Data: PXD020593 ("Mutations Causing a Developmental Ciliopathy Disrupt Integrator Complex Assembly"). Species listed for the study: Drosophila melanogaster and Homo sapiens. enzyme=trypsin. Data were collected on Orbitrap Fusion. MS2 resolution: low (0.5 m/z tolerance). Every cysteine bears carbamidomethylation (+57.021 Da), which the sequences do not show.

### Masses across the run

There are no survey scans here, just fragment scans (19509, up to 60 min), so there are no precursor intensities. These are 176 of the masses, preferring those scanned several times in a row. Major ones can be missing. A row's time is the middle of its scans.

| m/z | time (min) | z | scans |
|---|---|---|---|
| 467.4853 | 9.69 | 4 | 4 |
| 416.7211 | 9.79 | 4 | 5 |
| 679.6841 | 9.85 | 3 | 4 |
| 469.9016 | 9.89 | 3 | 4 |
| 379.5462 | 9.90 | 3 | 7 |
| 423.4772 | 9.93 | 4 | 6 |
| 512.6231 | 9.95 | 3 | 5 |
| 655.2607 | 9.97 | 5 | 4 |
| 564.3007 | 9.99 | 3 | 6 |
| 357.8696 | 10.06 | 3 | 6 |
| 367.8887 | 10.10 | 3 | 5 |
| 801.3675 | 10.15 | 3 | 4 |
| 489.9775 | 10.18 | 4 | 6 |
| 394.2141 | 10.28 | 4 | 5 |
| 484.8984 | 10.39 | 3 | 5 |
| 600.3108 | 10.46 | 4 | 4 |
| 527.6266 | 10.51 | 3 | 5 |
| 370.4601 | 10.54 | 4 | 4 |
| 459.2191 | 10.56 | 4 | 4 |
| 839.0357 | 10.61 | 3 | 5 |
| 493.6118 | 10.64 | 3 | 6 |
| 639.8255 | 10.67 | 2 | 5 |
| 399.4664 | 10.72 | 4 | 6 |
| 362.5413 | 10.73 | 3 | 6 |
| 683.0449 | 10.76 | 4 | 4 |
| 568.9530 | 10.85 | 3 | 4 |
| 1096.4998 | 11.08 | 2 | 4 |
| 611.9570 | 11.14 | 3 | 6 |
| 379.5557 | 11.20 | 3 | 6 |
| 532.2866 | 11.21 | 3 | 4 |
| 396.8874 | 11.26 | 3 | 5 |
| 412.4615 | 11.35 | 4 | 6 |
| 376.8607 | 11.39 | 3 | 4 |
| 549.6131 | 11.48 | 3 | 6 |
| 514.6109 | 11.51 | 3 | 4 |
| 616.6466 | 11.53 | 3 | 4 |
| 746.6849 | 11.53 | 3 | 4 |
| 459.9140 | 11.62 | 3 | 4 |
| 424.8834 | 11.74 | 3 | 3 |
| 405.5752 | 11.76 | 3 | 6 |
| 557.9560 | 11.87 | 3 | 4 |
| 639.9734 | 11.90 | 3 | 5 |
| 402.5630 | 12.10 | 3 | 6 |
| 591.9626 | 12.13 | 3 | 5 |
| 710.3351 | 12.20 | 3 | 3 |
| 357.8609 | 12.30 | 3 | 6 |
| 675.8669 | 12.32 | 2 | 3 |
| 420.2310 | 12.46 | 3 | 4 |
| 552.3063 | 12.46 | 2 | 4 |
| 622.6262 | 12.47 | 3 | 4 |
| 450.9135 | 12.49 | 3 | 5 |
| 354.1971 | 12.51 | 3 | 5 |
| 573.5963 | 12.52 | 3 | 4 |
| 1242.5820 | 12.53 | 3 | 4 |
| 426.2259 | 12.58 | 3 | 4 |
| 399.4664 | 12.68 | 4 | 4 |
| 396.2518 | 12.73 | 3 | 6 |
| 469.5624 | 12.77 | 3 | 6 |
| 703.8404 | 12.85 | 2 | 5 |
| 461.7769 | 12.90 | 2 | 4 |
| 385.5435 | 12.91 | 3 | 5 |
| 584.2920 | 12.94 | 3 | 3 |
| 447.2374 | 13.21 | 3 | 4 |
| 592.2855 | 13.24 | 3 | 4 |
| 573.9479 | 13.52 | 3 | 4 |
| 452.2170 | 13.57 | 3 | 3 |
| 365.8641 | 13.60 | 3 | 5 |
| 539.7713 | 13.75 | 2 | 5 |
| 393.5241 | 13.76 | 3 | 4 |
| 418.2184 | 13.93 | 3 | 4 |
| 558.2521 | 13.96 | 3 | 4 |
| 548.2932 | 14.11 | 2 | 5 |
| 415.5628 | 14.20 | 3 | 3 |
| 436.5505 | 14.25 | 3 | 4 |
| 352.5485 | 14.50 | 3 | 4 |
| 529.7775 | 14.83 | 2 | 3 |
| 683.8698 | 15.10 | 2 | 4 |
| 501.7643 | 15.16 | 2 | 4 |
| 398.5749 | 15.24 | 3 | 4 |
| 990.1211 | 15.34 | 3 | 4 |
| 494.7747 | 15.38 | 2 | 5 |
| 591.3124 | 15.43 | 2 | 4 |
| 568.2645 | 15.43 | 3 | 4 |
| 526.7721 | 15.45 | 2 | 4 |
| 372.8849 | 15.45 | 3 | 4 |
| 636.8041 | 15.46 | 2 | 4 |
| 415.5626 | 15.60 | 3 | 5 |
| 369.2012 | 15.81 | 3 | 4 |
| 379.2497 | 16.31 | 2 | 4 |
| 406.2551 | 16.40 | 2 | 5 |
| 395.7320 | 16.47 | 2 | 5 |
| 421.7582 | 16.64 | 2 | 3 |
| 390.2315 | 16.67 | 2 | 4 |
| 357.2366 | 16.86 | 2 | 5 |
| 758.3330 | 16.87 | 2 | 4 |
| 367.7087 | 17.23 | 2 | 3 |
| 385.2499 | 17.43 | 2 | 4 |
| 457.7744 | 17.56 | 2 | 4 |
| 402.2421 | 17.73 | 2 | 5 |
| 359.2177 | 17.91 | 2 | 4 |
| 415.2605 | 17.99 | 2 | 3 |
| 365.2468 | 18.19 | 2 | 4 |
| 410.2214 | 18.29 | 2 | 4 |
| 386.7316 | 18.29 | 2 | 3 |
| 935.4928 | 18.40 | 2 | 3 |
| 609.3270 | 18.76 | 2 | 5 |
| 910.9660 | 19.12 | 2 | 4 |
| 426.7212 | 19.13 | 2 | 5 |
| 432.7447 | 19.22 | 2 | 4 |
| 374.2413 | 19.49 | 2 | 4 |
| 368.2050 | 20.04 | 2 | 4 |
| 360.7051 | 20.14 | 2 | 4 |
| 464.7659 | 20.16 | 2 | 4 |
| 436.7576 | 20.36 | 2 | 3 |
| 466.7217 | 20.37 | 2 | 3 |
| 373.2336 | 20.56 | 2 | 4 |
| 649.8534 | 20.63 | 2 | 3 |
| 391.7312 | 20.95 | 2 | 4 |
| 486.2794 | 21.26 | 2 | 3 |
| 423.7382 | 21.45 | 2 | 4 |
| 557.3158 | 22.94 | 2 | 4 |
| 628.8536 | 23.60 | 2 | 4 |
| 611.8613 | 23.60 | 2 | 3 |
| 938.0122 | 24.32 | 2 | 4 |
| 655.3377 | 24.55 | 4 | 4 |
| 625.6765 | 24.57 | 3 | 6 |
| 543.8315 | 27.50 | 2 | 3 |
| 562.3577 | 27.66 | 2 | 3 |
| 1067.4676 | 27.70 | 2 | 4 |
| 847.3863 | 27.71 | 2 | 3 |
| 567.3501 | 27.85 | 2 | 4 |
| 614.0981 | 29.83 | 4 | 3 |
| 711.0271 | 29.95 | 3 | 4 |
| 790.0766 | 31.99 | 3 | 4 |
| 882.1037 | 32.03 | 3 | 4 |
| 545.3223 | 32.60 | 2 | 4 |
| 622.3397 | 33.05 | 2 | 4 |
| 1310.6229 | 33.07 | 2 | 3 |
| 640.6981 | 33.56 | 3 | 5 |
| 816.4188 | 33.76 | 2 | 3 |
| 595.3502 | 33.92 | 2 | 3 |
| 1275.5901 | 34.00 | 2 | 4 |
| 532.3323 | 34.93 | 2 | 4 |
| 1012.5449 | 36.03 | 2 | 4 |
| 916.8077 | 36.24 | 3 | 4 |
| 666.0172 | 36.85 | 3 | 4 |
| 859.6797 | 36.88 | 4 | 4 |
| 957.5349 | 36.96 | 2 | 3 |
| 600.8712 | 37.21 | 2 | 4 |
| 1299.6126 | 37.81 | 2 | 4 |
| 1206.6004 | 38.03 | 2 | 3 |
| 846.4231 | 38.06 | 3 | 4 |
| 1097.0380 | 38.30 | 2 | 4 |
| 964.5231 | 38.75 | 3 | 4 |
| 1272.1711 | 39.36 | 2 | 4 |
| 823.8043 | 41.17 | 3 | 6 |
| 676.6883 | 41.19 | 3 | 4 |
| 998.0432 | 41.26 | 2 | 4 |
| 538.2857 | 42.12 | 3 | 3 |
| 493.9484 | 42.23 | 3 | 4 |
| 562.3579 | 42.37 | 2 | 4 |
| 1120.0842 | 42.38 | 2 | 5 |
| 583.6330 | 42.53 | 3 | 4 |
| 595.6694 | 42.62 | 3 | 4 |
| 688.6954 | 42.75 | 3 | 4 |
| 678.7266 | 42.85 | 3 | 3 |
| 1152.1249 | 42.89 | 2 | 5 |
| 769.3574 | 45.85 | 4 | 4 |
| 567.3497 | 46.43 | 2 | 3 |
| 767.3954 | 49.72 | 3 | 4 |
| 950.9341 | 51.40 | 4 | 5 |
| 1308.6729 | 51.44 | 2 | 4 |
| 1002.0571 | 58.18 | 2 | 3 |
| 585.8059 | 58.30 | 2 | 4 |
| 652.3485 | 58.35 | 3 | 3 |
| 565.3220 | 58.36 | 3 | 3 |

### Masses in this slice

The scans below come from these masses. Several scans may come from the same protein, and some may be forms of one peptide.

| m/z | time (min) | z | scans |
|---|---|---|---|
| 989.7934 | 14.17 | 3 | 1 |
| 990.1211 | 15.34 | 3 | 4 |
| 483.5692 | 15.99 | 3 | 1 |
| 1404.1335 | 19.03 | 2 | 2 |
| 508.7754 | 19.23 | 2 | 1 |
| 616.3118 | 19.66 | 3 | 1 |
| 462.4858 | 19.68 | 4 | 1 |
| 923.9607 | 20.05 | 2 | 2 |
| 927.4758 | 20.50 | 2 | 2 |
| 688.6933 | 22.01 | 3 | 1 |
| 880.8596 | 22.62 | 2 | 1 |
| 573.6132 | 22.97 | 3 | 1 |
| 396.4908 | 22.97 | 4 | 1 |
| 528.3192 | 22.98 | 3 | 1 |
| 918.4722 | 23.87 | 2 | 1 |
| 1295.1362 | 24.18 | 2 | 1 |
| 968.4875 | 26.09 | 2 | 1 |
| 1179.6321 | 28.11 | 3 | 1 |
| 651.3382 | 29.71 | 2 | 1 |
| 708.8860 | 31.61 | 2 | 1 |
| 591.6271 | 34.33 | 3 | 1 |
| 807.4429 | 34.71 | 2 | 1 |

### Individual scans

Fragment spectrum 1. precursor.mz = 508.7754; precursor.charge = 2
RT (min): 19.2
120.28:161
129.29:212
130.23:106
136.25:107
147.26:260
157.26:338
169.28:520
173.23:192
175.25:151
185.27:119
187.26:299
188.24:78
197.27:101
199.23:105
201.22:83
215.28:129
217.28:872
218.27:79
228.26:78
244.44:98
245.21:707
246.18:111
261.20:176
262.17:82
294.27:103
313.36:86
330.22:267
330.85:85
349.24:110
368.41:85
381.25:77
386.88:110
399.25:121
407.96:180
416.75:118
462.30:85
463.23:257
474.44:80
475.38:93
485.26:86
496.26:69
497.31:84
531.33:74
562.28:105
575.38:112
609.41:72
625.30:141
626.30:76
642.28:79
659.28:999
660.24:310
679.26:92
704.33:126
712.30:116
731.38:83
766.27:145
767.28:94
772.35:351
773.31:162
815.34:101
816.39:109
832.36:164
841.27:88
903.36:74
Labelled peaks: 147.26 y1 +K | 261.20 y2 +N | 463.23 y4 +SD | 562.28 y5 +V | 659.28 y6 +P | 772.35 y7 +L | 386.88 y7 2+ | 903.36 y8 +M | 245.21 b2 +LM | 642.28 y6-NH3 | 217.28 a2 | 330.22 a3 or y6 2+ | 660.24 y6 13C | 773.31 y7 13C
Ranking:
  LMLPVSDNK 0.98
Protein: non-specific serine/threonine protein kinase (Tlk, B7Z126, Drosophila melanogaster)

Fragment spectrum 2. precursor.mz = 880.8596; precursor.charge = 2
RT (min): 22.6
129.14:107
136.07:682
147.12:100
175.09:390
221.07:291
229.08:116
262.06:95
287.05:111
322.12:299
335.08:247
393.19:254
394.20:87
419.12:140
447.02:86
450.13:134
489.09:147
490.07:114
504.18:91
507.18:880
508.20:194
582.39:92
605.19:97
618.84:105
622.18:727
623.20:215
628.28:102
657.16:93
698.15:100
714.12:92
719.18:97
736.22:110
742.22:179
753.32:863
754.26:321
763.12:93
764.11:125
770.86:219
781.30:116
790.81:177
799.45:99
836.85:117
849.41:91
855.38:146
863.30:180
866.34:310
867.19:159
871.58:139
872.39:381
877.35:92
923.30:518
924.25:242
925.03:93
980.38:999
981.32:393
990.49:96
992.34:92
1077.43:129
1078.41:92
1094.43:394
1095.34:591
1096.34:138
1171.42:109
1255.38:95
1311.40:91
Labelled peaks: 175.09 y1 +R | 322.12 y2 +F | 393.19 y3 +A | 507.18 y4 +N | 622.18 y5 +D | 753.32 y6 +M | 866.34 y7 +L | 923.30 y8 +G | 980.38 y9 +G | 1094.43 y10 +N | 1311.40 y12 +GC | 770.86 y14 2+ +NN[Deamidated] | 799.45 y15 2+ +G | 221.07 b2 +YG | 335.08 b3 +N | 450.13 b4 +N[Deamidated] | 781.30 b7 +GCN | 605.19 y5-NH3 | 736.22 y6-NH3 | 849.41 y7-NH3 | 1077.43 y10-NH3 | 489.09 b5-H2O | 763.12 b7-H2O | 764.11 b7-NH3 | 394.20 y3 13C | 508.20 y4 13C | 623.20 y5 13C | 754.26 y6 13C | 867.19 y7 13C | 924.25 y8 13C | 981.32 y9 13C | 1078.41 y10-NH3 13C
Ranking:
  YGNN[Deamidated]GCNGGLMDNAFR 0.90
  YGNNGCN[Deamidated]GGLMDNAFR 0.05
The peaks do not settle the modification site.
Protein: Cathepsin L1 (CtsL1, Q95029, Drosophila melanogaster)

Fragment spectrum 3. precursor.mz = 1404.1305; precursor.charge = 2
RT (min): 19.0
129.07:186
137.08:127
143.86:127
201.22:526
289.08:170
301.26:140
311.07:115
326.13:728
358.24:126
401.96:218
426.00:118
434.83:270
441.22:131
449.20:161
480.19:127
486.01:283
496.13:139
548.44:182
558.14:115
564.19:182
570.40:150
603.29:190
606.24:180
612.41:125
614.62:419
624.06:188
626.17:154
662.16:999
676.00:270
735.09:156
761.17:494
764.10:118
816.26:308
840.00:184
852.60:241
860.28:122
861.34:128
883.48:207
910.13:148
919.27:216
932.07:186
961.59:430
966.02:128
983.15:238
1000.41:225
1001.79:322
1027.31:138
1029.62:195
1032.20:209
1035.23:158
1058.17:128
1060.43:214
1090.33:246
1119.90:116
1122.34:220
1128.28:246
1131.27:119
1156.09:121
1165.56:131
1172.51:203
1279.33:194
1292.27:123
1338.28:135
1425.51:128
Labelled peaks: 548.44 y5 | 662.16 y6 +N | 761.17 y7 +V | 860.28 y8 +V | 961.59 y9 +T | 326.13 b3 +MPP | 486.01 b4 +C | 816.26 b8 | 1060.43 b10 +DE | 1131.27 b11 +A | 129.07 y1-H2O | 201.22 a2
Ranking:
  MPPCATSADEAGSGGGSGGAGATVVNNSSLK 0.90
Protein: non-specific serine/threonine protein kinase (Tlk, B7Z126, Drosophila melanogaster)

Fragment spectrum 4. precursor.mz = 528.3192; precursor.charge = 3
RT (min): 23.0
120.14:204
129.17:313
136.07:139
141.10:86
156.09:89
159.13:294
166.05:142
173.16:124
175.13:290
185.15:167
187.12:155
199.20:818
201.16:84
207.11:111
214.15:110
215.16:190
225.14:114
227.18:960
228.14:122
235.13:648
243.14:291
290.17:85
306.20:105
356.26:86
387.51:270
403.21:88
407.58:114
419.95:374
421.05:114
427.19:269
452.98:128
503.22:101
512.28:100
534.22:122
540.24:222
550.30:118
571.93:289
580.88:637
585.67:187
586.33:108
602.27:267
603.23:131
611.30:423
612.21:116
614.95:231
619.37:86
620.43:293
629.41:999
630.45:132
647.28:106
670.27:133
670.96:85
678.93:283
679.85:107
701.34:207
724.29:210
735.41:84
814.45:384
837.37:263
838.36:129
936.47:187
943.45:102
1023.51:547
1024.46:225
Labelled peaks: 175.13 y1 +R | 290.17 y2 +D | 427.19 y3 +H | 214.15 y3 2+ | 540.24 y4 +L | 611.30 y5 +A | 306.20 y5 2+ | 724.29 y6 +L | 837.37 y7 +L | 936.47 y8 +V | 1023.51 y9 +S | 512.28 y9 2+ | 580.88 y10 2+ +H | 629.41 y11 2+ +P | 678.93 y12 2+ +V | 735.41 y13 2+ +L | 227.18 b2 +IL | 199.20 a2 | 619.37 a6 | 647.28 b6 or b12 2+ | 612.21 y5 13C | 838.36 y7 13C | 1024.46 y9 13C
Ranking:
  ILVPHSVLLALHDR 0.99
Protein: Set1/Ash2 histone methyltransferase complex subunit ASH2 (ash2, Q94545, Drosophila melanogaster)

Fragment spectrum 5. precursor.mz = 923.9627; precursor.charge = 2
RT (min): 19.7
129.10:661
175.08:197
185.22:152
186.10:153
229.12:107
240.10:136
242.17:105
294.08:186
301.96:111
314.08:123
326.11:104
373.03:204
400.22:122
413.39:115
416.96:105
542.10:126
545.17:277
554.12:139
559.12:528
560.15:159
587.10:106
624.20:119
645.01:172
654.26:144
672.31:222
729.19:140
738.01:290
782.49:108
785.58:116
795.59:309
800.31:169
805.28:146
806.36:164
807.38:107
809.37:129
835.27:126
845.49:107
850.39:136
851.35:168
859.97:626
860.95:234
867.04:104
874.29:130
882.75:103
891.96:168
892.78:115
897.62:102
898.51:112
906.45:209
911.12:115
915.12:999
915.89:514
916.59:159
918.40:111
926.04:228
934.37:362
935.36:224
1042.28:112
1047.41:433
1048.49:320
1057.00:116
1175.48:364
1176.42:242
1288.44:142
Labelled peaks: 175.08 y1 +R | 545.17 y4 +KLE | 805.28 y6 +ME | 934.37 y7 +E | 1047.41 y8 +L | 1175.48 y9 +Q | 1288.44 y10 +L | 645.01 y10 2+ | 738.01 y12 2+ +AD | 795.59 y13 2+ +D | 859.97 y14 2+ +E | 373.03 b3 +KED | 559.12 b5 +AD | 672.31 b6 +L | 800.31 b7 +Q | 1042.28 b9 +LE | 240.10 b2-H2O | 542.10 b5-NH3 | 654.26 b6-H2O | 915.12 precursor-H2O 2+ | 560.15 b5 13C | 935.36 y7 13C | 1048.49 y8 13C | 1176.42 y9 13C
Ranking:
  KEDADLQLEMEKLER 0.99
Protein: non-specific serine/threonine protein kinase (Tlk, B7Z126, Drosophila melanogaster)

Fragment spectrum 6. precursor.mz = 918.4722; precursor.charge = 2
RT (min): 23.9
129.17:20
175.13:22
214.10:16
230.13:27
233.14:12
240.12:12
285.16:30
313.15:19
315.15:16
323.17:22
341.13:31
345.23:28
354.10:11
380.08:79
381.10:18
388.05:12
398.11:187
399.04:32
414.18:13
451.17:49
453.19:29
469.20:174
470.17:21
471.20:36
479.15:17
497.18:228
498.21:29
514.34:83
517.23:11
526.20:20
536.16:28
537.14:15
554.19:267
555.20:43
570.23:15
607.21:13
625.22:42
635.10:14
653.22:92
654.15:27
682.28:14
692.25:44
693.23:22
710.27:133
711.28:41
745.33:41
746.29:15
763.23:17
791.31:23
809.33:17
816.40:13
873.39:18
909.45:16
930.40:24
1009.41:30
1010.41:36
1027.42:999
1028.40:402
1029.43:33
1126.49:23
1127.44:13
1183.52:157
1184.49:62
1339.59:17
Labelled peaks: 175.13 y1 +R | 345.23 y3 +GL | 517.23 y5 +TA | 745.33 y8 +GGN | 816.40 y9 +A | 930.40 y11 +GG | 1027.42 y12 +P | 514.34 y12 2+ | 1126.49 y13 +V | 1183.52 y14 +G | 341.13 b3 +[Gln->pyro-Glu]-QQT | 398.11 b4 +G | 497.18 b5 +V | 554.19 b6 +G | 653.22 b7 +V | 710.27 b8 +G | 809.33 b9 +V | 1009.41 y12-H2O | 1010.41 y12-NH3 | 323.17 b3-H2O | 380.08 b4-H2O | 479.15 b5-H2O | 536.16 b6-H2O | 692.25 b8-H2O | 791.31 b9-H2O | 469.20 a5 | 526.20 a6 | 625.22 a7 | 399.04 b4 13C | 498.21 b5 13C | 555.20 b6 13C | 654.15 b7 13C | 711.28 b8 13C | 746.29 y8 13C | 1028.40 y12 13C | 1127.44 y13 13C | 1184.49 y14 13C
Ranking:
  [Gln->pyro-Glu]-QQTGVGVGVPGGAGGNTAGLR 0.99
Protein: non-specific serine/threonine protein kinase (Tlk, B7Z126, Drosophila melanogaster)

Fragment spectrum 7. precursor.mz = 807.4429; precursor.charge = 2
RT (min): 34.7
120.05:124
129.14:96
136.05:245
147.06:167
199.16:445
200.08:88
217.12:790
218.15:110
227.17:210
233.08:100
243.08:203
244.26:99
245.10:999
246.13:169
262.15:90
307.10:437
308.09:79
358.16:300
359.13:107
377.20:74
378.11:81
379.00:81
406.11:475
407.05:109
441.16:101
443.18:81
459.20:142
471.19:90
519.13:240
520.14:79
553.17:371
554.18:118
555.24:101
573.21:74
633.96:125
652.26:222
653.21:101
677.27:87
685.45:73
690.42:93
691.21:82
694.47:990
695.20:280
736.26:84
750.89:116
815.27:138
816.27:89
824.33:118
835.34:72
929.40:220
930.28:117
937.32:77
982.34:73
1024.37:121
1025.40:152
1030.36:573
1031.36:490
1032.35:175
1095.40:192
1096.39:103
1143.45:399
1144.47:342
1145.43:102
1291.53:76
Labelled peaks: 147.06 y1 +K | 307.10 y2 +C | 406.11 y3 +V | 553.17 y4 +F | 652.26 y5 +V | 815.27 y6 +Y | 929.40 y7 +N | 1030.36 y8 +T | 1143.45 y9 +I | 694.47 y11 2+ +PF | 750.89 y12 2+ +L | 227.17 b2 +LL | 471.19 b4 +PF | 199.16 a2 | 443.18 a4 | 120.05 F immonium | 136.05 Y immonium | 407.05 y3 13C | 554.18 y4 13C | 653.21 y5 13C | 816.27 y6 13C | 930.28 y7 13C | 1144.47 y9 13C
Ranking:
  LLPFITNYVFVCK 0.99
Protein: Set1/Ash2 histone methyltransferase complex subunit ASH2 (ash2, Q94545, Drosophila melanogaster)

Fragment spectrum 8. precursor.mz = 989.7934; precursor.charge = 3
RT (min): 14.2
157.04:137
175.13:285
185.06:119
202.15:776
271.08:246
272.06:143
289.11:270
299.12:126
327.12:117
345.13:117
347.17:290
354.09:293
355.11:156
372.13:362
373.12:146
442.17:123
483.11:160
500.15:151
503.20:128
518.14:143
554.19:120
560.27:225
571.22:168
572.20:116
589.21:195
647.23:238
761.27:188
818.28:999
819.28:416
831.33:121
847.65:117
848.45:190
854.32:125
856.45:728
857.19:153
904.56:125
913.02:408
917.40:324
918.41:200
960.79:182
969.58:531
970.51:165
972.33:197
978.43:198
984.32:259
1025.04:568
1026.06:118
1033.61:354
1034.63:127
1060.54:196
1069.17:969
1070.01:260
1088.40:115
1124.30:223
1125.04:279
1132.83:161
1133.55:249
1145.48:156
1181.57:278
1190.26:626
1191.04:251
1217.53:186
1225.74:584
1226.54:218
Labelled peaks: 175.13 y1 +R | 347.17 y3 +GD | 503.20 y5 +GV | 560.27 y6 +G | 647.23 y7 +S | 761.27 y8 +N | 818.28 y9 +G | 917.40 y10 +V | 1088.40 y12 +GN | 1145.48 y13 +G | 856.45 y20 2+ | 913.02 y21 2+ +L | 969.58 y22 2+ +L | 1033.61 y23 2+ +Q | 1069.17 y24 2+ +A | 1190.26 y26 2+ +NQ | 1225.74 y27 2+ +A | 202.15 b2 +SN | 289.11 b3 +S | 518.14 b5 +TQ | 589.21 b6 +A | 831.33 b8 +NQ | 185.06 b2-NH3 | 271.08 b3-H2O | 372.13 b4-H2O | 500.15 b5-H2O | 571.22 b6-H2O or y20 3+ | 819.28 y9 13C | 918.41 y10 13C
Ranking:
  SNSTQANQAQLLHNGGGGSGGNVGNSGGVGDR 0.99
Protein: non-specific serine/threonine protein kinase (Tlk, B7Z126, Drosophila melanogaster)

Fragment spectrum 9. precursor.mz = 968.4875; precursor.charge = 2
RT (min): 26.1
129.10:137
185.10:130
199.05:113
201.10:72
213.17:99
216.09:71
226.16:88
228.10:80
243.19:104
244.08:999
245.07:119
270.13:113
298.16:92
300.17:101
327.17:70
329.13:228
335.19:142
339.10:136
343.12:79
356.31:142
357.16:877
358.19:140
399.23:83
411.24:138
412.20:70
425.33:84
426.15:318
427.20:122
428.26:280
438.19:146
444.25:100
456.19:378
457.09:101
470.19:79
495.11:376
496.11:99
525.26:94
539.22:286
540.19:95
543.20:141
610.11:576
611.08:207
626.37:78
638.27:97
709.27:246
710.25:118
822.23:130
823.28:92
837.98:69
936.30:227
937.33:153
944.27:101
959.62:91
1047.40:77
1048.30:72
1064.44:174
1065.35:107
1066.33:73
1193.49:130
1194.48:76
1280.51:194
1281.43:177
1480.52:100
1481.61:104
Labelled peaks: 335.19 y3 +STK | 495.11 y4 +C | 610.11 y5 +D | 709.27 y6 +V | 822.23 y7 +L | 936.30 y8 +N | 1064.44 y9 +Q | 1193.49 y10 +E | 1280.51 y11 +S | 1480.52 y13 +SL | 244.08 b3 +SGV | 357.16 b4 +L | 456.19 b5 +V | 543.20 b6 +S | 129.10 y1-H2O | 1047.40 y9-NH3 | 837.98 y15-H2O 2+ | 226.16 b3-H2O | 339.10 b4-H2O | 438.19 b5-H2O | 525.26 b6-H2O | 638.27 b7-H2O | 216.09 a3 | 329.13 a4 | 428.26 a5 | 959.62 precursor-H2O 2+ | 358.19 b4 13C | 457.09 b5 13C | 496.11 y4 13C | 611.08 y5 13C | 710.25 y6 13C | 937.33 y8 13C | 1065.35 y9 13C | 1194.48 y10 13C | 1281.43 y11 13C | 1481.61 y13 13C
Ranking:
  SGVLVSLSEQNLVDCSTK 0.99
Protein: Cathepsin L1 (CtsL1, Q95029, Drosophila melanogaster)

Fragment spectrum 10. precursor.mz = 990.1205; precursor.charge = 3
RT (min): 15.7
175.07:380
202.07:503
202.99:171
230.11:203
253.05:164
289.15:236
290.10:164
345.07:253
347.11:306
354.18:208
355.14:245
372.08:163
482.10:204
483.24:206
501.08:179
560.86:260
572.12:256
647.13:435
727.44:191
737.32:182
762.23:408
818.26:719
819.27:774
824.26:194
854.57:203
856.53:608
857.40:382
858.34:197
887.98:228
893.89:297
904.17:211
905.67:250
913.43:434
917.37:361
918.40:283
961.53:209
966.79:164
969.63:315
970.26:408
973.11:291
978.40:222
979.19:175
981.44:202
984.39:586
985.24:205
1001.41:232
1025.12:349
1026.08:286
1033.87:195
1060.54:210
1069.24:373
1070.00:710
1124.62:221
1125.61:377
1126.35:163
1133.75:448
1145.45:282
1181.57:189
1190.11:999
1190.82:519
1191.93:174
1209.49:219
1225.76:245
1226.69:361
Relative to scan 8, the neutral mass is about 0.98 Da heavier. Recurring here: scan 8's y1, y3, y9, y10, y13, y21 2+, y23 2+ and y24 2+.
Labelled peaks: 175.07 y1 +R | 290.10 y2 +D | 347.11 y3 +G | 818.26 y9 | 917.37 y10 +V | 1145.45 y13 +GGN | 913.43 y21 2+ | 970.26 y22 2+ +L | 1033.87 y23 2+ +Q | 1069.24 y24 2+ +A | 1133.75 y25 2+ +Q | 1190.82 y26 2+ +N | 202.07 b2 +SN | 289.15 b3 +S | 969.63 b21 2+ | 1060.54 y24-H2O 2+ | 1124.62 y25-H2O 2+ | 1181.57 y26-H2O 2+ | 372.08 b4-H2O | 501.08 b5-NH3 | 647.13 y7 or y22 3+ | 984.39 precursor-H2O 3+
Ranking:
  SNSTQANQAQLLHN[Deamidated]GGGGSGGNVGNSGGVGDR 0.55
  SNSTQANQAQLLHNGGGGSGGNVGN[Deamidated]SGGVGDR 0.30
The peaks do not settle the modification site.
Protein: non-specific serine/threonine protein kinase (Tlk, B7Z126, Drosophila melanogaster)

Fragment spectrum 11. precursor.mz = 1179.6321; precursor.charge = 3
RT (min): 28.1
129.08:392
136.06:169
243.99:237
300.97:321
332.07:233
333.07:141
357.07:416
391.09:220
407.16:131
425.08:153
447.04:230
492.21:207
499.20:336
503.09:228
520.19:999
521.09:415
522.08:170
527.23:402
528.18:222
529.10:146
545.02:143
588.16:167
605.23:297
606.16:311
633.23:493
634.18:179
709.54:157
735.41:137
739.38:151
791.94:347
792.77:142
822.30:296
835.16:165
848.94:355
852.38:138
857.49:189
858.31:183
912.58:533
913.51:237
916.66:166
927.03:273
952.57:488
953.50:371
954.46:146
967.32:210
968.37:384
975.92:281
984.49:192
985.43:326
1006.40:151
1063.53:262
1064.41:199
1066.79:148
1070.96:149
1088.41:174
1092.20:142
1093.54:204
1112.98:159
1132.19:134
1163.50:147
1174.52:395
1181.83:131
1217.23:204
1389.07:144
Labelled peaks: 606.16 y5 | 857.49 y16 2+ | 1389.07 y25 2+ | 391.09 b3 +YLN | 520.19 b4 +E | 633.23 b5 +I | 791.94 b13 2+ | 912.58 b15 2+ +LK | 129.08 y1-H2O | 588.16 y5-H2O | 1088.41 y10-H2O | 492.21 a4 | 605.23 a5 | 503.09 b4-NH3 or y9 2+ | 136.06 Y immonium | 521.09 b4 13C | 634.18 b5 13C
Ranking:
  YLNEIKPPVIHYDLKPGNILLTEGNVCGEIK 0.90
Protein: non-specific serine/threonine protein kinase (Tlk, B7Z126, Drosophila melanogaster)

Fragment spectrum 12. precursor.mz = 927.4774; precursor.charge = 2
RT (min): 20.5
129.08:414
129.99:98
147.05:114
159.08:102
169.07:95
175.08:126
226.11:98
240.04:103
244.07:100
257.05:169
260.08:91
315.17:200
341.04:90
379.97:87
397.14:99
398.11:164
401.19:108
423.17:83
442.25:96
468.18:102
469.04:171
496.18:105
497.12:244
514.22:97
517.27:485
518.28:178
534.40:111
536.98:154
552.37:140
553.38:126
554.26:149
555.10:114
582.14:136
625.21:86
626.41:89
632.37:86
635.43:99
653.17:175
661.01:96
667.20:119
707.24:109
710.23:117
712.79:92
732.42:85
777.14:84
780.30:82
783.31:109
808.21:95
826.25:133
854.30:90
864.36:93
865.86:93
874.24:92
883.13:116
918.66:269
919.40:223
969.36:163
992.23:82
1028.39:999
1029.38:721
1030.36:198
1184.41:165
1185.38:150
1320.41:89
Labelled peaks: 175.08 y1 +R | 517.27 y5 | 632.37 y6 +N[Deamidated] | 874.24 y10 | 1028.39 y12 +PG | 1184.41 y14 +GV | 257.05 b2 +QQ | 514.22 b5 +TGV | 826.25 b9 | 240.04 b2-NH3 | 341.04 b3-NH3 | 397.14 b4-H2O | 398.11 b4-NH3 | 496.18 b5-H2O | 497.12 b5-NH3 | 554.26 b6-NH3 | 653.17 b7-NH3 | 710.23 b8-NH3 | 918.66 precursor-H2O 2+ | 518.28 y5 13C | 1029.38 y12 13C | 1185.38 y14 13C
Ranking:
  QQTGVGVGVPGGAGGN[Deamidated]TAGLR 0.60
Protein: non-specific serine/threonine protein kinase (Tlk, B7Z126, Drosophila melanogaster), if the peptide is right

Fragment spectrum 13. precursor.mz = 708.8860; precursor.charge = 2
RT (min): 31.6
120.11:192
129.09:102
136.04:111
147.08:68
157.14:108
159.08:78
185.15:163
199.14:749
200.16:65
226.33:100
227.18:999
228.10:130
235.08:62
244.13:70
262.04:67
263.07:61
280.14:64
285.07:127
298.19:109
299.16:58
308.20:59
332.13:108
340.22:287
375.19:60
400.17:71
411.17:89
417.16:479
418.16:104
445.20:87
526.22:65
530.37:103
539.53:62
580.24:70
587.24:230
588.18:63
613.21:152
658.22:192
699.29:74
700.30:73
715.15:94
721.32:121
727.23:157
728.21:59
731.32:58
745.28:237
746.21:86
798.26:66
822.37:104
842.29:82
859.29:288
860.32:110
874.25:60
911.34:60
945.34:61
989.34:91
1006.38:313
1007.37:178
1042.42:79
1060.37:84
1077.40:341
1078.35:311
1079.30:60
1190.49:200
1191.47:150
Labelled peaks: 280.14 y2 +FN | 417.16 y3 +H | 587.24 y5 +GI | 658.22 y6 +A | 745.28 y7 +S | 859.29 y8 +N | 1006.38 y9 +F | 1077.40 y10 +A | 1190.49 y11 +L | 227.18 b2 +LL | 340.22 b3 +L | 411.17 b4 +A | 262.04 y2-H2O | 400.17 y3-NH3 | 727.23 y7-H2O | 842.29 y8-NH3 | 989.34 y9-NH3 | 1060.37 y10-NH3 | 199.14 a2 | 731.32 a7 | 120.11 F immonium | 418.16 y3 13C | 588.18 y5 13C | 746.21 y7 13C | 860.32 y8 13C | 1007.37 y9 13C | 1191.47 y11 13C
Ranking:
  LLLAFNSAGIHFN 0.99
Protein: Probable dimethyladenosine transferase (CG11837, Q9VAQ5, Drosophila melanogaster)

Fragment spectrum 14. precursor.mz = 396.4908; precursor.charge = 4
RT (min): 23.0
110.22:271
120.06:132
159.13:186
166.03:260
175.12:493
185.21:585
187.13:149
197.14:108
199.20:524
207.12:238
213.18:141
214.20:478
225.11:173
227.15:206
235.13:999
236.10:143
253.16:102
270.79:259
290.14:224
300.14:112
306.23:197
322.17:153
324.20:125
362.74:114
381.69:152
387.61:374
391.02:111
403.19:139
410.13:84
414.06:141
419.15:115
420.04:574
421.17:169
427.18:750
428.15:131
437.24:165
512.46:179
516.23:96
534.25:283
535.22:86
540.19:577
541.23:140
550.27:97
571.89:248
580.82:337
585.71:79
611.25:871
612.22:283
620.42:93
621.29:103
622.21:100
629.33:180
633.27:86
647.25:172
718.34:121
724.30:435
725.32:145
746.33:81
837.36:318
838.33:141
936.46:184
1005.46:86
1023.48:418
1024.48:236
The same neutral mass as scan 4, at another charge and at about the same time. The peaks in common include scan 4's y5, y5 2+, y6, y7, y8, y9, y9 2+ and y10 2+.
Labelled peaks: 175.12 y1 +R | 290.14 y2 +D | 427.18 y3 +H | 214.20 y3 2+ | 540.19 y4 +L | 270.79 y4 2+ | 611.25 y5 +A | 306.23 y5 2+ | 724.30 y6 +L | 362.74 y6 2+ | 837.36 y7 +L | 419.15 y7 2+ | 936.46 y8 +V | 1023.48 y9 +S | 512.46 y9 2+ | 580.82 y10 2+ +H | 387.61 y10 3+ | 420.04 y11 3+ +P | 227.15 b2 +IL | 324.20 b6 2+ | 746.33 b7 +V | 199.20 a2 | 410.13 y3-NH3 or y7-H2O 2+ | 629.33 y11 2+ or b6-H2O | 647.25 b6 or b12 2+ | 428.15 y3 13C | 541.23 y4 13C | 612.22 y5 13C | 725.32 y6 13C | 838.33 y7 13C | 1024.48 y9 13C
Ranking:
  ILVPHSVLLALHDR 0.99
Protein: Set1/Ash2 histone methyltransferase complex subunit ASH2 (ash2, Q94545, Drosophila melanogaster)

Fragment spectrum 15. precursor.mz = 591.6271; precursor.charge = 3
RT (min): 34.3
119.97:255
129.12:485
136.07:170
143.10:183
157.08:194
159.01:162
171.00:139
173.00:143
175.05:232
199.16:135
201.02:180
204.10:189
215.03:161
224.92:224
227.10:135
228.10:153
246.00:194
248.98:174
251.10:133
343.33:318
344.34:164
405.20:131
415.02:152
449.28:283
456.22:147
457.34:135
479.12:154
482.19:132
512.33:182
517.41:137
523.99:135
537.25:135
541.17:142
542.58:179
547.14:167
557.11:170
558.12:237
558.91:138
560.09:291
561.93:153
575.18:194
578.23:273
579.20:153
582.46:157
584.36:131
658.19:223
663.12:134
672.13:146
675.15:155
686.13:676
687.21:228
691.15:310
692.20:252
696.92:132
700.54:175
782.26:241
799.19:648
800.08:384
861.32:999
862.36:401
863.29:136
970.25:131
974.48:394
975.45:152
Labelled peaks: 204.10 y2 +GK | 449.28 y4 +NM | 578.23 y5 +E | 691.15 y6 +L | 861.32 y8 +GL | 974.48 y9 +I | 224.92 b2 +HS | 558.12 b5 +SMD | 686.13 b6 +Q | 799.19 b7 +L | 663.12 b12 2+ | 129.12 y1-H2O | 782.26 b7-NH3 | 687.21 b6 13C | 800.08 b7 13C | 862.36 y8 13C | 975.45 y9 13C
Ranking:
  HSSMDQLIGLLENMGK 0.99
Protein: non-specific serine/threonine protein kinase (hppy, A1ZBH7, Drosophila melanogaster)

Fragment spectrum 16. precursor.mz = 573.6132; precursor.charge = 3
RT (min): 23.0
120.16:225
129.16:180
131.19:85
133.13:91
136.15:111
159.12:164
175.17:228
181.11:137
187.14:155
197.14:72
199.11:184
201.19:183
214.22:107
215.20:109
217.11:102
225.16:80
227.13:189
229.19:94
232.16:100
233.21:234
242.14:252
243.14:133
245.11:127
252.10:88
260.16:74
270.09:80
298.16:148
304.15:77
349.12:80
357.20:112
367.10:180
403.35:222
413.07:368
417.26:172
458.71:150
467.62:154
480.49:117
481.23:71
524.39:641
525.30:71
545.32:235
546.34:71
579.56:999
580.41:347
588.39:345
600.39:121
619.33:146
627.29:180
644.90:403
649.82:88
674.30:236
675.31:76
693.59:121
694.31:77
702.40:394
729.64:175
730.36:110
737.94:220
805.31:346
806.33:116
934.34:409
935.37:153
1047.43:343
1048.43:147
Relative to scan 5, this peptide measures about 128.09 Da lighter. The peaks in common include scan 5's y1, y4, y6, y7, y8, y10 2+ and y12 2+. Shifted by that mass: scan 5's b3 to 245.11 (b2 here).
Labelled peaks: 175.17 y1 +R | 304.15 y2 +E | 417.26 y3 +L | 545.32 y4 +K | 674.30 y5 +E | 805.31 y6 +M | 403.35 y6 2+ | 934.34 y7 +E | 467.62 y7 2+ | 1047.43 y8 +L | 524.39 y8 2+ | 588.39 y9 2+ +Q | 644.90 y10 2+ +L | 702.40 y11 2+ +D | 737.94 y12 2+ +A | 245.11 b2 +ED | 413.07 b4-H2O | 546.34 y4 13C | 675.31 y5 13C | 806.33 y6 13C | 935.37 y7 13C | 1048.43 y8 13C
Ranking:
  EDADLQLEMEKLER 0.99
Protein: non-specific serine/threonine protein kinase (Tlk, B7Z126, Drosophila melanogaster)

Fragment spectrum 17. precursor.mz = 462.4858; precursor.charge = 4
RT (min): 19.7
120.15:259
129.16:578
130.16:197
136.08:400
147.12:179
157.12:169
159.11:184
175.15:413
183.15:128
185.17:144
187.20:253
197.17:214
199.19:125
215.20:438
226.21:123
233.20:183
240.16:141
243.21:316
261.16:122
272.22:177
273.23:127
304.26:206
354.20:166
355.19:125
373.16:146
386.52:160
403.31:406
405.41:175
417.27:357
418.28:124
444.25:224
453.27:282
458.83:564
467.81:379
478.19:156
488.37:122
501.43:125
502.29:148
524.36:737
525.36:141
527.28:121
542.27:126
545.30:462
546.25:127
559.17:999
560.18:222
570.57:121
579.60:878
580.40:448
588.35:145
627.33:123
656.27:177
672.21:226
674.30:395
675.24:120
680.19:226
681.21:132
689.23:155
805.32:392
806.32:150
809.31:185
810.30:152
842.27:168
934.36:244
Same neutral mass as scan 5, at another charge and at about the same time. Shared peaks include that scan's b3, b5, b6, y1, y4, y6 and y7.
Labelled peaks: 175.15 y1 +R | 417.27 y3 +LE | 545.30 y4 +K | 674.30 y5 +E | 805.32 y6 +M | 403.31 y6 2+ | 934.36 y7 +E | 467.81 y7 2+ | 524.36 y8 2+ +L | 588.35 y9 2+ +Q | 373.16 b3 +KED | 187.20 b3 2+ | 444.25 b4 +A | 559.17 b5 +D | 672.21 b6 +L | 527.28 y4-H2O | 656.27 y5-H2O | 418.28 y3 13C | 546.25 y4 13C | 560.18 b5 13C | 675.24 y5 13C | 806.32 y6 13C
Ranking:
  KEDADLQLEMEKLER 0.99
Protein: non-specific serine/threonine protein kinase (Tlk, B7Z126, Drosophila melanogaster)

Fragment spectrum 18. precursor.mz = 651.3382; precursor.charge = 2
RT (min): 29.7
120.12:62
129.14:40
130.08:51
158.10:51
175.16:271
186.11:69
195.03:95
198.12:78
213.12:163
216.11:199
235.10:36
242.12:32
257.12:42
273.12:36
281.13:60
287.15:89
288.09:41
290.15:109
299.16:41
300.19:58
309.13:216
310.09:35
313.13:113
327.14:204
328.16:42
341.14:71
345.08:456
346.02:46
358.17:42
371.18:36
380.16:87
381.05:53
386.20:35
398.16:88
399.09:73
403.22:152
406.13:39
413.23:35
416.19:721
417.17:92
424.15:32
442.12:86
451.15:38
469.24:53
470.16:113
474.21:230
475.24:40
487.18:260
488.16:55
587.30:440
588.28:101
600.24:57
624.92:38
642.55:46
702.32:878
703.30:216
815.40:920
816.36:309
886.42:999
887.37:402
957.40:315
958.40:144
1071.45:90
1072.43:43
Labelled peaks: 175.16 y1 +R | 290.15 y2 +D | 403.22 y3 +L | 474.21 y4 +A | 587.30 y5 +L | 702.32 y6 +D | 815.40 y7 +I | 886.42 y8 +A | 957.40 y9 +A | 1071.45 y10 +N | 130.08 b1 +[Acetyl]-S | 345.08 b3 +TN | 416.19 b4 +A | 487.18 b5 +A | 600.24 b6 +I | 158.10 y1-NH3 | 273.12 y2-NH3 | 386.20 y3-NH3 | 213.12 b2-H2O | 327.14 b3-H2O | 398.16 b4-H2O | 469.24 b5-H2O | 470.16 b5-NH3 | 417.17 b4 13C | 475.24 y4 13C | 488.16 b5 13C | 588.28 y5 13C | 703.30 y6 13C | 816.36 y7 13C | 887.37 y8 13C | 958.40 y9 13C | 1072.43 y10 13C
Ranking:
  [Acetyl]-STNAAIDLALDR 0.99
Protein: Exosome complex component RRP4 (Rrp4-RA, M9THE4, Drosophila melanogaster)

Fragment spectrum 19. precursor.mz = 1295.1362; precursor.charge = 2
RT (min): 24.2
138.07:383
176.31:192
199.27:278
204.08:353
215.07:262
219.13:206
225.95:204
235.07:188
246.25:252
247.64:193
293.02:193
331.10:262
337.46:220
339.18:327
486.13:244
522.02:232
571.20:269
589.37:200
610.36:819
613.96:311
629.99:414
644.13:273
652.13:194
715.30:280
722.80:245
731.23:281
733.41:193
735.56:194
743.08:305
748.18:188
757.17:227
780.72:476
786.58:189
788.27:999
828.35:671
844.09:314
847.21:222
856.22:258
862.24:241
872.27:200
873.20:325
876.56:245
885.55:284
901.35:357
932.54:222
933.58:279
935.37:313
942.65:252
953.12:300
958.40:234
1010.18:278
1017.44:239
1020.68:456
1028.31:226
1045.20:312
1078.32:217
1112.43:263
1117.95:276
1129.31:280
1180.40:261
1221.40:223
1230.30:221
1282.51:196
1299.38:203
Labelled peaks: 731.23 y6 | 788.27 y7 +G | 901.35 y8 +I | 1045.20 y18 2+ | 293.02 b2 +YE | 629.99 b5 +AHE | 743.08 b6 +L | 856.22 b7 +L | 1112.43 b9 +QQ | 715.30 a6
Ranking:
  YEAHELLQQNAIYDIGQQTQAR 0.90
Protein: Exosome complex component RRP4 (Rrp4-RA, M9THE4, Drosophila melanogaster)

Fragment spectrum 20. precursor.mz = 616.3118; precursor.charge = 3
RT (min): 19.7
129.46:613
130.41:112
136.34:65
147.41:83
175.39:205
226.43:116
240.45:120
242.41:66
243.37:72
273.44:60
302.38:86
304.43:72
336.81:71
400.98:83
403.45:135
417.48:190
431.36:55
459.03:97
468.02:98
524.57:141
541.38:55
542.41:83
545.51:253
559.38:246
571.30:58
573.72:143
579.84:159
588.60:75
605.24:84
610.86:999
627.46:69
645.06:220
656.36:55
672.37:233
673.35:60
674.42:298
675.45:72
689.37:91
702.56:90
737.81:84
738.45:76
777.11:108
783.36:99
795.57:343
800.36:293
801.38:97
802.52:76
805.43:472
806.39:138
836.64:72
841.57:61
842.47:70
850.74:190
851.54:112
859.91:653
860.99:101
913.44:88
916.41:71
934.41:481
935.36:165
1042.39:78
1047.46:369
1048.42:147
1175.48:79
The same neutral mass as scan 17, at another charge and at about the same time. Shared peaks include scan 17's y4, y5, y6, y6 2+, y7, y7 2+, y8 2+ and y9 2+.
Labelled peaks: 175.39 y1 +R | 304.43 y2 +E | 417.48 y3 +L | 545.51 y4 +K | 273.44 y4 2+ | 674.42 y5 +E | 805.43 y6 +M | 403.45 y6 2+ | 934.41 y7 +E | 468.02 y7 2+ | 1047.46 y8 +L | 524.57 y8 2+ | 1175.48 y9 +Q | 588.60 y9 2+ | 645.06 y10 2+ +L | 702.56 y11 2+ +D | 737.81 y12 2+ +A | 795.57 y13 2+ +D | 859.91 y14 2+ +E | 573.72 y14 3+ | 129.46 b2 2+ +KE | 559.38 b5 +DAD | 672.37 b6 +L | 336.81 b6 2+ | 800.36 b7 +Q | 400.98 b7 2+ | 913.44 b8 +L | 1042.39 b9 +E | 656.36 y5-H2O | 916.41 y7-H2O | 541.38 b5-H2O | 673.35 b6 13C | 675.45 y5 13C | 801.38 b7 13C | 806.39 y6 13C | 935.36 y7 13C | 1048.42 y8 13C
Ranking:
  KEDADLQLEMEKLER 0.99
Protein: non-specific serine/threonine protein kinase (Tlk, B7Z126, Drosophila melanogaster)

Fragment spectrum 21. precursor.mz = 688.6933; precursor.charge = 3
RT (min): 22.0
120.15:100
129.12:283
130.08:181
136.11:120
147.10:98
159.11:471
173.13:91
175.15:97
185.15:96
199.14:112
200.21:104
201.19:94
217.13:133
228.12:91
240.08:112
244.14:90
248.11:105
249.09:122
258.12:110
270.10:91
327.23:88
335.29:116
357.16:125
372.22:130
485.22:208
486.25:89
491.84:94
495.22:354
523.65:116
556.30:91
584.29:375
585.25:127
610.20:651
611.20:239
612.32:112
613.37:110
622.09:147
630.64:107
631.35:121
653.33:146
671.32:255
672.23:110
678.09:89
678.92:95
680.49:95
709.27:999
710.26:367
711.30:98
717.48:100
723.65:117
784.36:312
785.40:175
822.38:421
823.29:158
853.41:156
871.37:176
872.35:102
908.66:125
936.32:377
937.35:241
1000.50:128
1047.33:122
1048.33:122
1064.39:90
Against scan 9, the neutral mass is about 128.10 Da heavier. The peaks in common include that scan's y4, y5, y6, y7, y8 and y9. Shifted by that mass: that scan's b3 to 372.22 (b4 here), b4 to 485.22 (b5 here), b5 to 584.29 (b6 here), b6 to 671.32 (b7 here).
Labelled peaks: 147.10 y1 +K | 248.11 y2 +T | 495.22 y4 +CS | 610.20 y5 +D | 709.27 y6 +V | 822.38 y7 +L | 936.32 y8 +N | 1064.39 y9 +Q | 372.22 b4 | 485.22 b5 +L | 584.29 b6 +V | 671.32 b7 +S | 784.36 b8 +L | 871.37 b9 +S | 1000.50 b10 +E | 622.09 b12 2+ +QN | 653.33 b7-H2O | 853.41 b9-H2O | 491.84 b10-H2O 2+ | 486.25 b5 13C | 585.25 b6 13C | 611.20 y5 13C | 672.23 b7 13C | 710.26 y6 13C | 823.29 y7 13C | 872.35 b9 13C | 937.35 y8 13C
Ranking:
  KSGVLVSLSEQNLVDCSTK 0.99
Protein: Cathepsin L1 (CtsL1, Q95029, Drosophila melanogaster)

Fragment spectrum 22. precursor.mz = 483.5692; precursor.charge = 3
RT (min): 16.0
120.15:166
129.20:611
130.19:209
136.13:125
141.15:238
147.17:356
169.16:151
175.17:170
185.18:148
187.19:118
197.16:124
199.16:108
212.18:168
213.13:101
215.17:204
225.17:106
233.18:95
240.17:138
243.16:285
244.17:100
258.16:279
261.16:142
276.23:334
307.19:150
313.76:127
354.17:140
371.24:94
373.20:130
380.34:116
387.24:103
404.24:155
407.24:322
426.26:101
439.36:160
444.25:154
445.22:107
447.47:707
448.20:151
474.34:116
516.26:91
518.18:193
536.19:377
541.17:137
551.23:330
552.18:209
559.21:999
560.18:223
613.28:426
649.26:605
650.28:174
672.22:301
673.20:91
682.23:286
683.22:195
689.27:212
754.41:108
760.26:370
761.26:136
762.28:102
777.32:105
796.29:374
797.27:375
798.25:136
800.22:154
Relative to scan 5, the neutral mass is about 398.23 Da lighter. Shared peaks include that scan's b3, b5 and b6. Shifted by that mass: that scan's y4 to 147.17 (y1 here), y6 to 407.24 (y3 here), y7 to 536.19 (y4 here), y8 to 649.26 (y5 here), y9 to 777.32 (y6 here).
Labelled peaks: 147.17 y1 +K | 276.23 y2 +E | 407.24 y3 +M | 536.19 y4 +E | 649.26 y5 +L | 777.32 y6 +Q | 258.16 b2 +KE | 373.20 b3 +D | 187.19 b3 2+ | 444.25 b4 +A | 559.21 b5 +D | 672.22 b6 +L | 129.20 y1-H2O | 518.18 y4-H2O | 240.17 b2-H2O | 560.18 b5 13C | 650.28 y5 13C | 673.20 b6 13C
Ranking:
  KEDADLQLEMEK 0.99
Protein: non-specific serine/threonine protein kinase (Tlk, B7Z126, Drosophila melanogaster)

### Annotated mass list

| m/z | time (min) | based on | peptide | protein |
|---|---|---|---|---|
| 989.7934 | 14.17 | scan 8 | SNSTQANQAQLLHNGGGGSGGNVGNSGGVGDR | Tlk |
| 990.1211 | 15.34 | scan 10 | SNSTQANQAQLLHN[Deamidated]GGGGSGGNVGNSGGVGDR (site uncertain) | Tlk |
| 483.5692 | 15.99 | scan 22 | KEDADLQLEMEK | Tlk |
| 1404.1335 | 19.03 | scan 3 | MPPCATSADEAGSGGGSGGAGATVVNNSSLK | Tlk |
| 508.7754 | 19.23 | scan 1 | LMLPVSDNK | Tlk |
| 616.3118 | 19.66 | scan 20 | KEDADLQLEMEKLER | Tlk |
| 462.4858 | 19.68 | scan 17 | KEDADLQLEMEKLER | Tlk |
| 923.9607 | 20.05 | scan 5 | KEDADLQLEMEKLER | Tlk |
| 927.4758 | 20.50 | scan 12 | QQTGVGVGVPGGAGGN[Deamidated]TAGLR (uncertain) | Tlk, if the peptide is right |
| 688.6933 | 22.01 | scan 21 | KSGVLVSLSEQNLVDCSTK | CtsL1 |
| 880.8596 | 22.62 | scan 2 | YGNN[Deamidated]GCNGGLMDNAFR (site uncertain) | CtsL1 |
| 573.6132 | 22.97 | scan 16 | EDADLQLEMEKLER | Tlk |
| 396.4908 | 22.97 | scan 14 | ILVPHSVLLALHDR | ash2 |
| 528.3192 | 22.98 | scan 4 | ILVPHSVLLALHDR | ash2 |
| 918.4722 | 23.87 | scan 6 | [Gln->pyro-Glu]-QQTGVGVGVPGGAGGNTAGLR | Tlk |
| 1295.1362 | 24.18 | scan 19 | YEAHELLQQNAIYDIGQQTQAR | Rrp4-RA |
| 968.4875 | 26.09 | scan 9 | SGVLVSLSEQNLVDCSTK | CtsL1 |
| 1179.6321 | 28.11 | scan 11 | YLNEIKPPVIHYDLKPGNILLTEGNVCGEIK | Tlk |
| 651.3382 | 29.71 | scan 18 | [Acetyl]-STNAAIDLALDR | Rrp4-RA |
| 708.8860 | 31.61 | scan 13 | LLLAFNSAGIHFN | CG11837 |
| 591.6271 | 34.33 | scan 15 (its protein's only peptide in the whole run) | HSSMDQLIGLLENMGK | hppy (rests on one peptide) |
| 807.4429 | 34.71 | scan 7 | LLPFITNYVFVCK | ash2 |

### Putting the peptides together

- Scans 1, 3, 5, 6, 8, 10, 11, 16, 17, 20 and 22: 8 peptides of non-specific serine/threonine protein kinase (Tlk, B7Z126, Drosophila melanogaster). These scans cover residues 459-489, 545-553, 562-582, 1019-1050, 1106-1120 and 1268-1298 of its 1489 residues. Scan 12 may belong here too.
- Scans 2, 9 and 21: 3 peptides of Cathepsin L1 (CtsL1, Q95029, Drosophila melanogaster). These scans cover residues 194-228 of its 371 residues.
- Scans 4, 7 and 14: 2 peptides of Set1/Ash2 histone methyltransferase complex subunit ASH2 (ash2, Q94545, Drosophila melanogaster). These scans cover residues 73-85 and 303-316 of its 556 residues.
- Scans 18 and 19: 2 peptides of Exosome complex component RRP4 (Rrp4-RA, M9THE4, Drosophila melanogaster). These scans cover residues 23-34 and 292-313 of its 319 residues.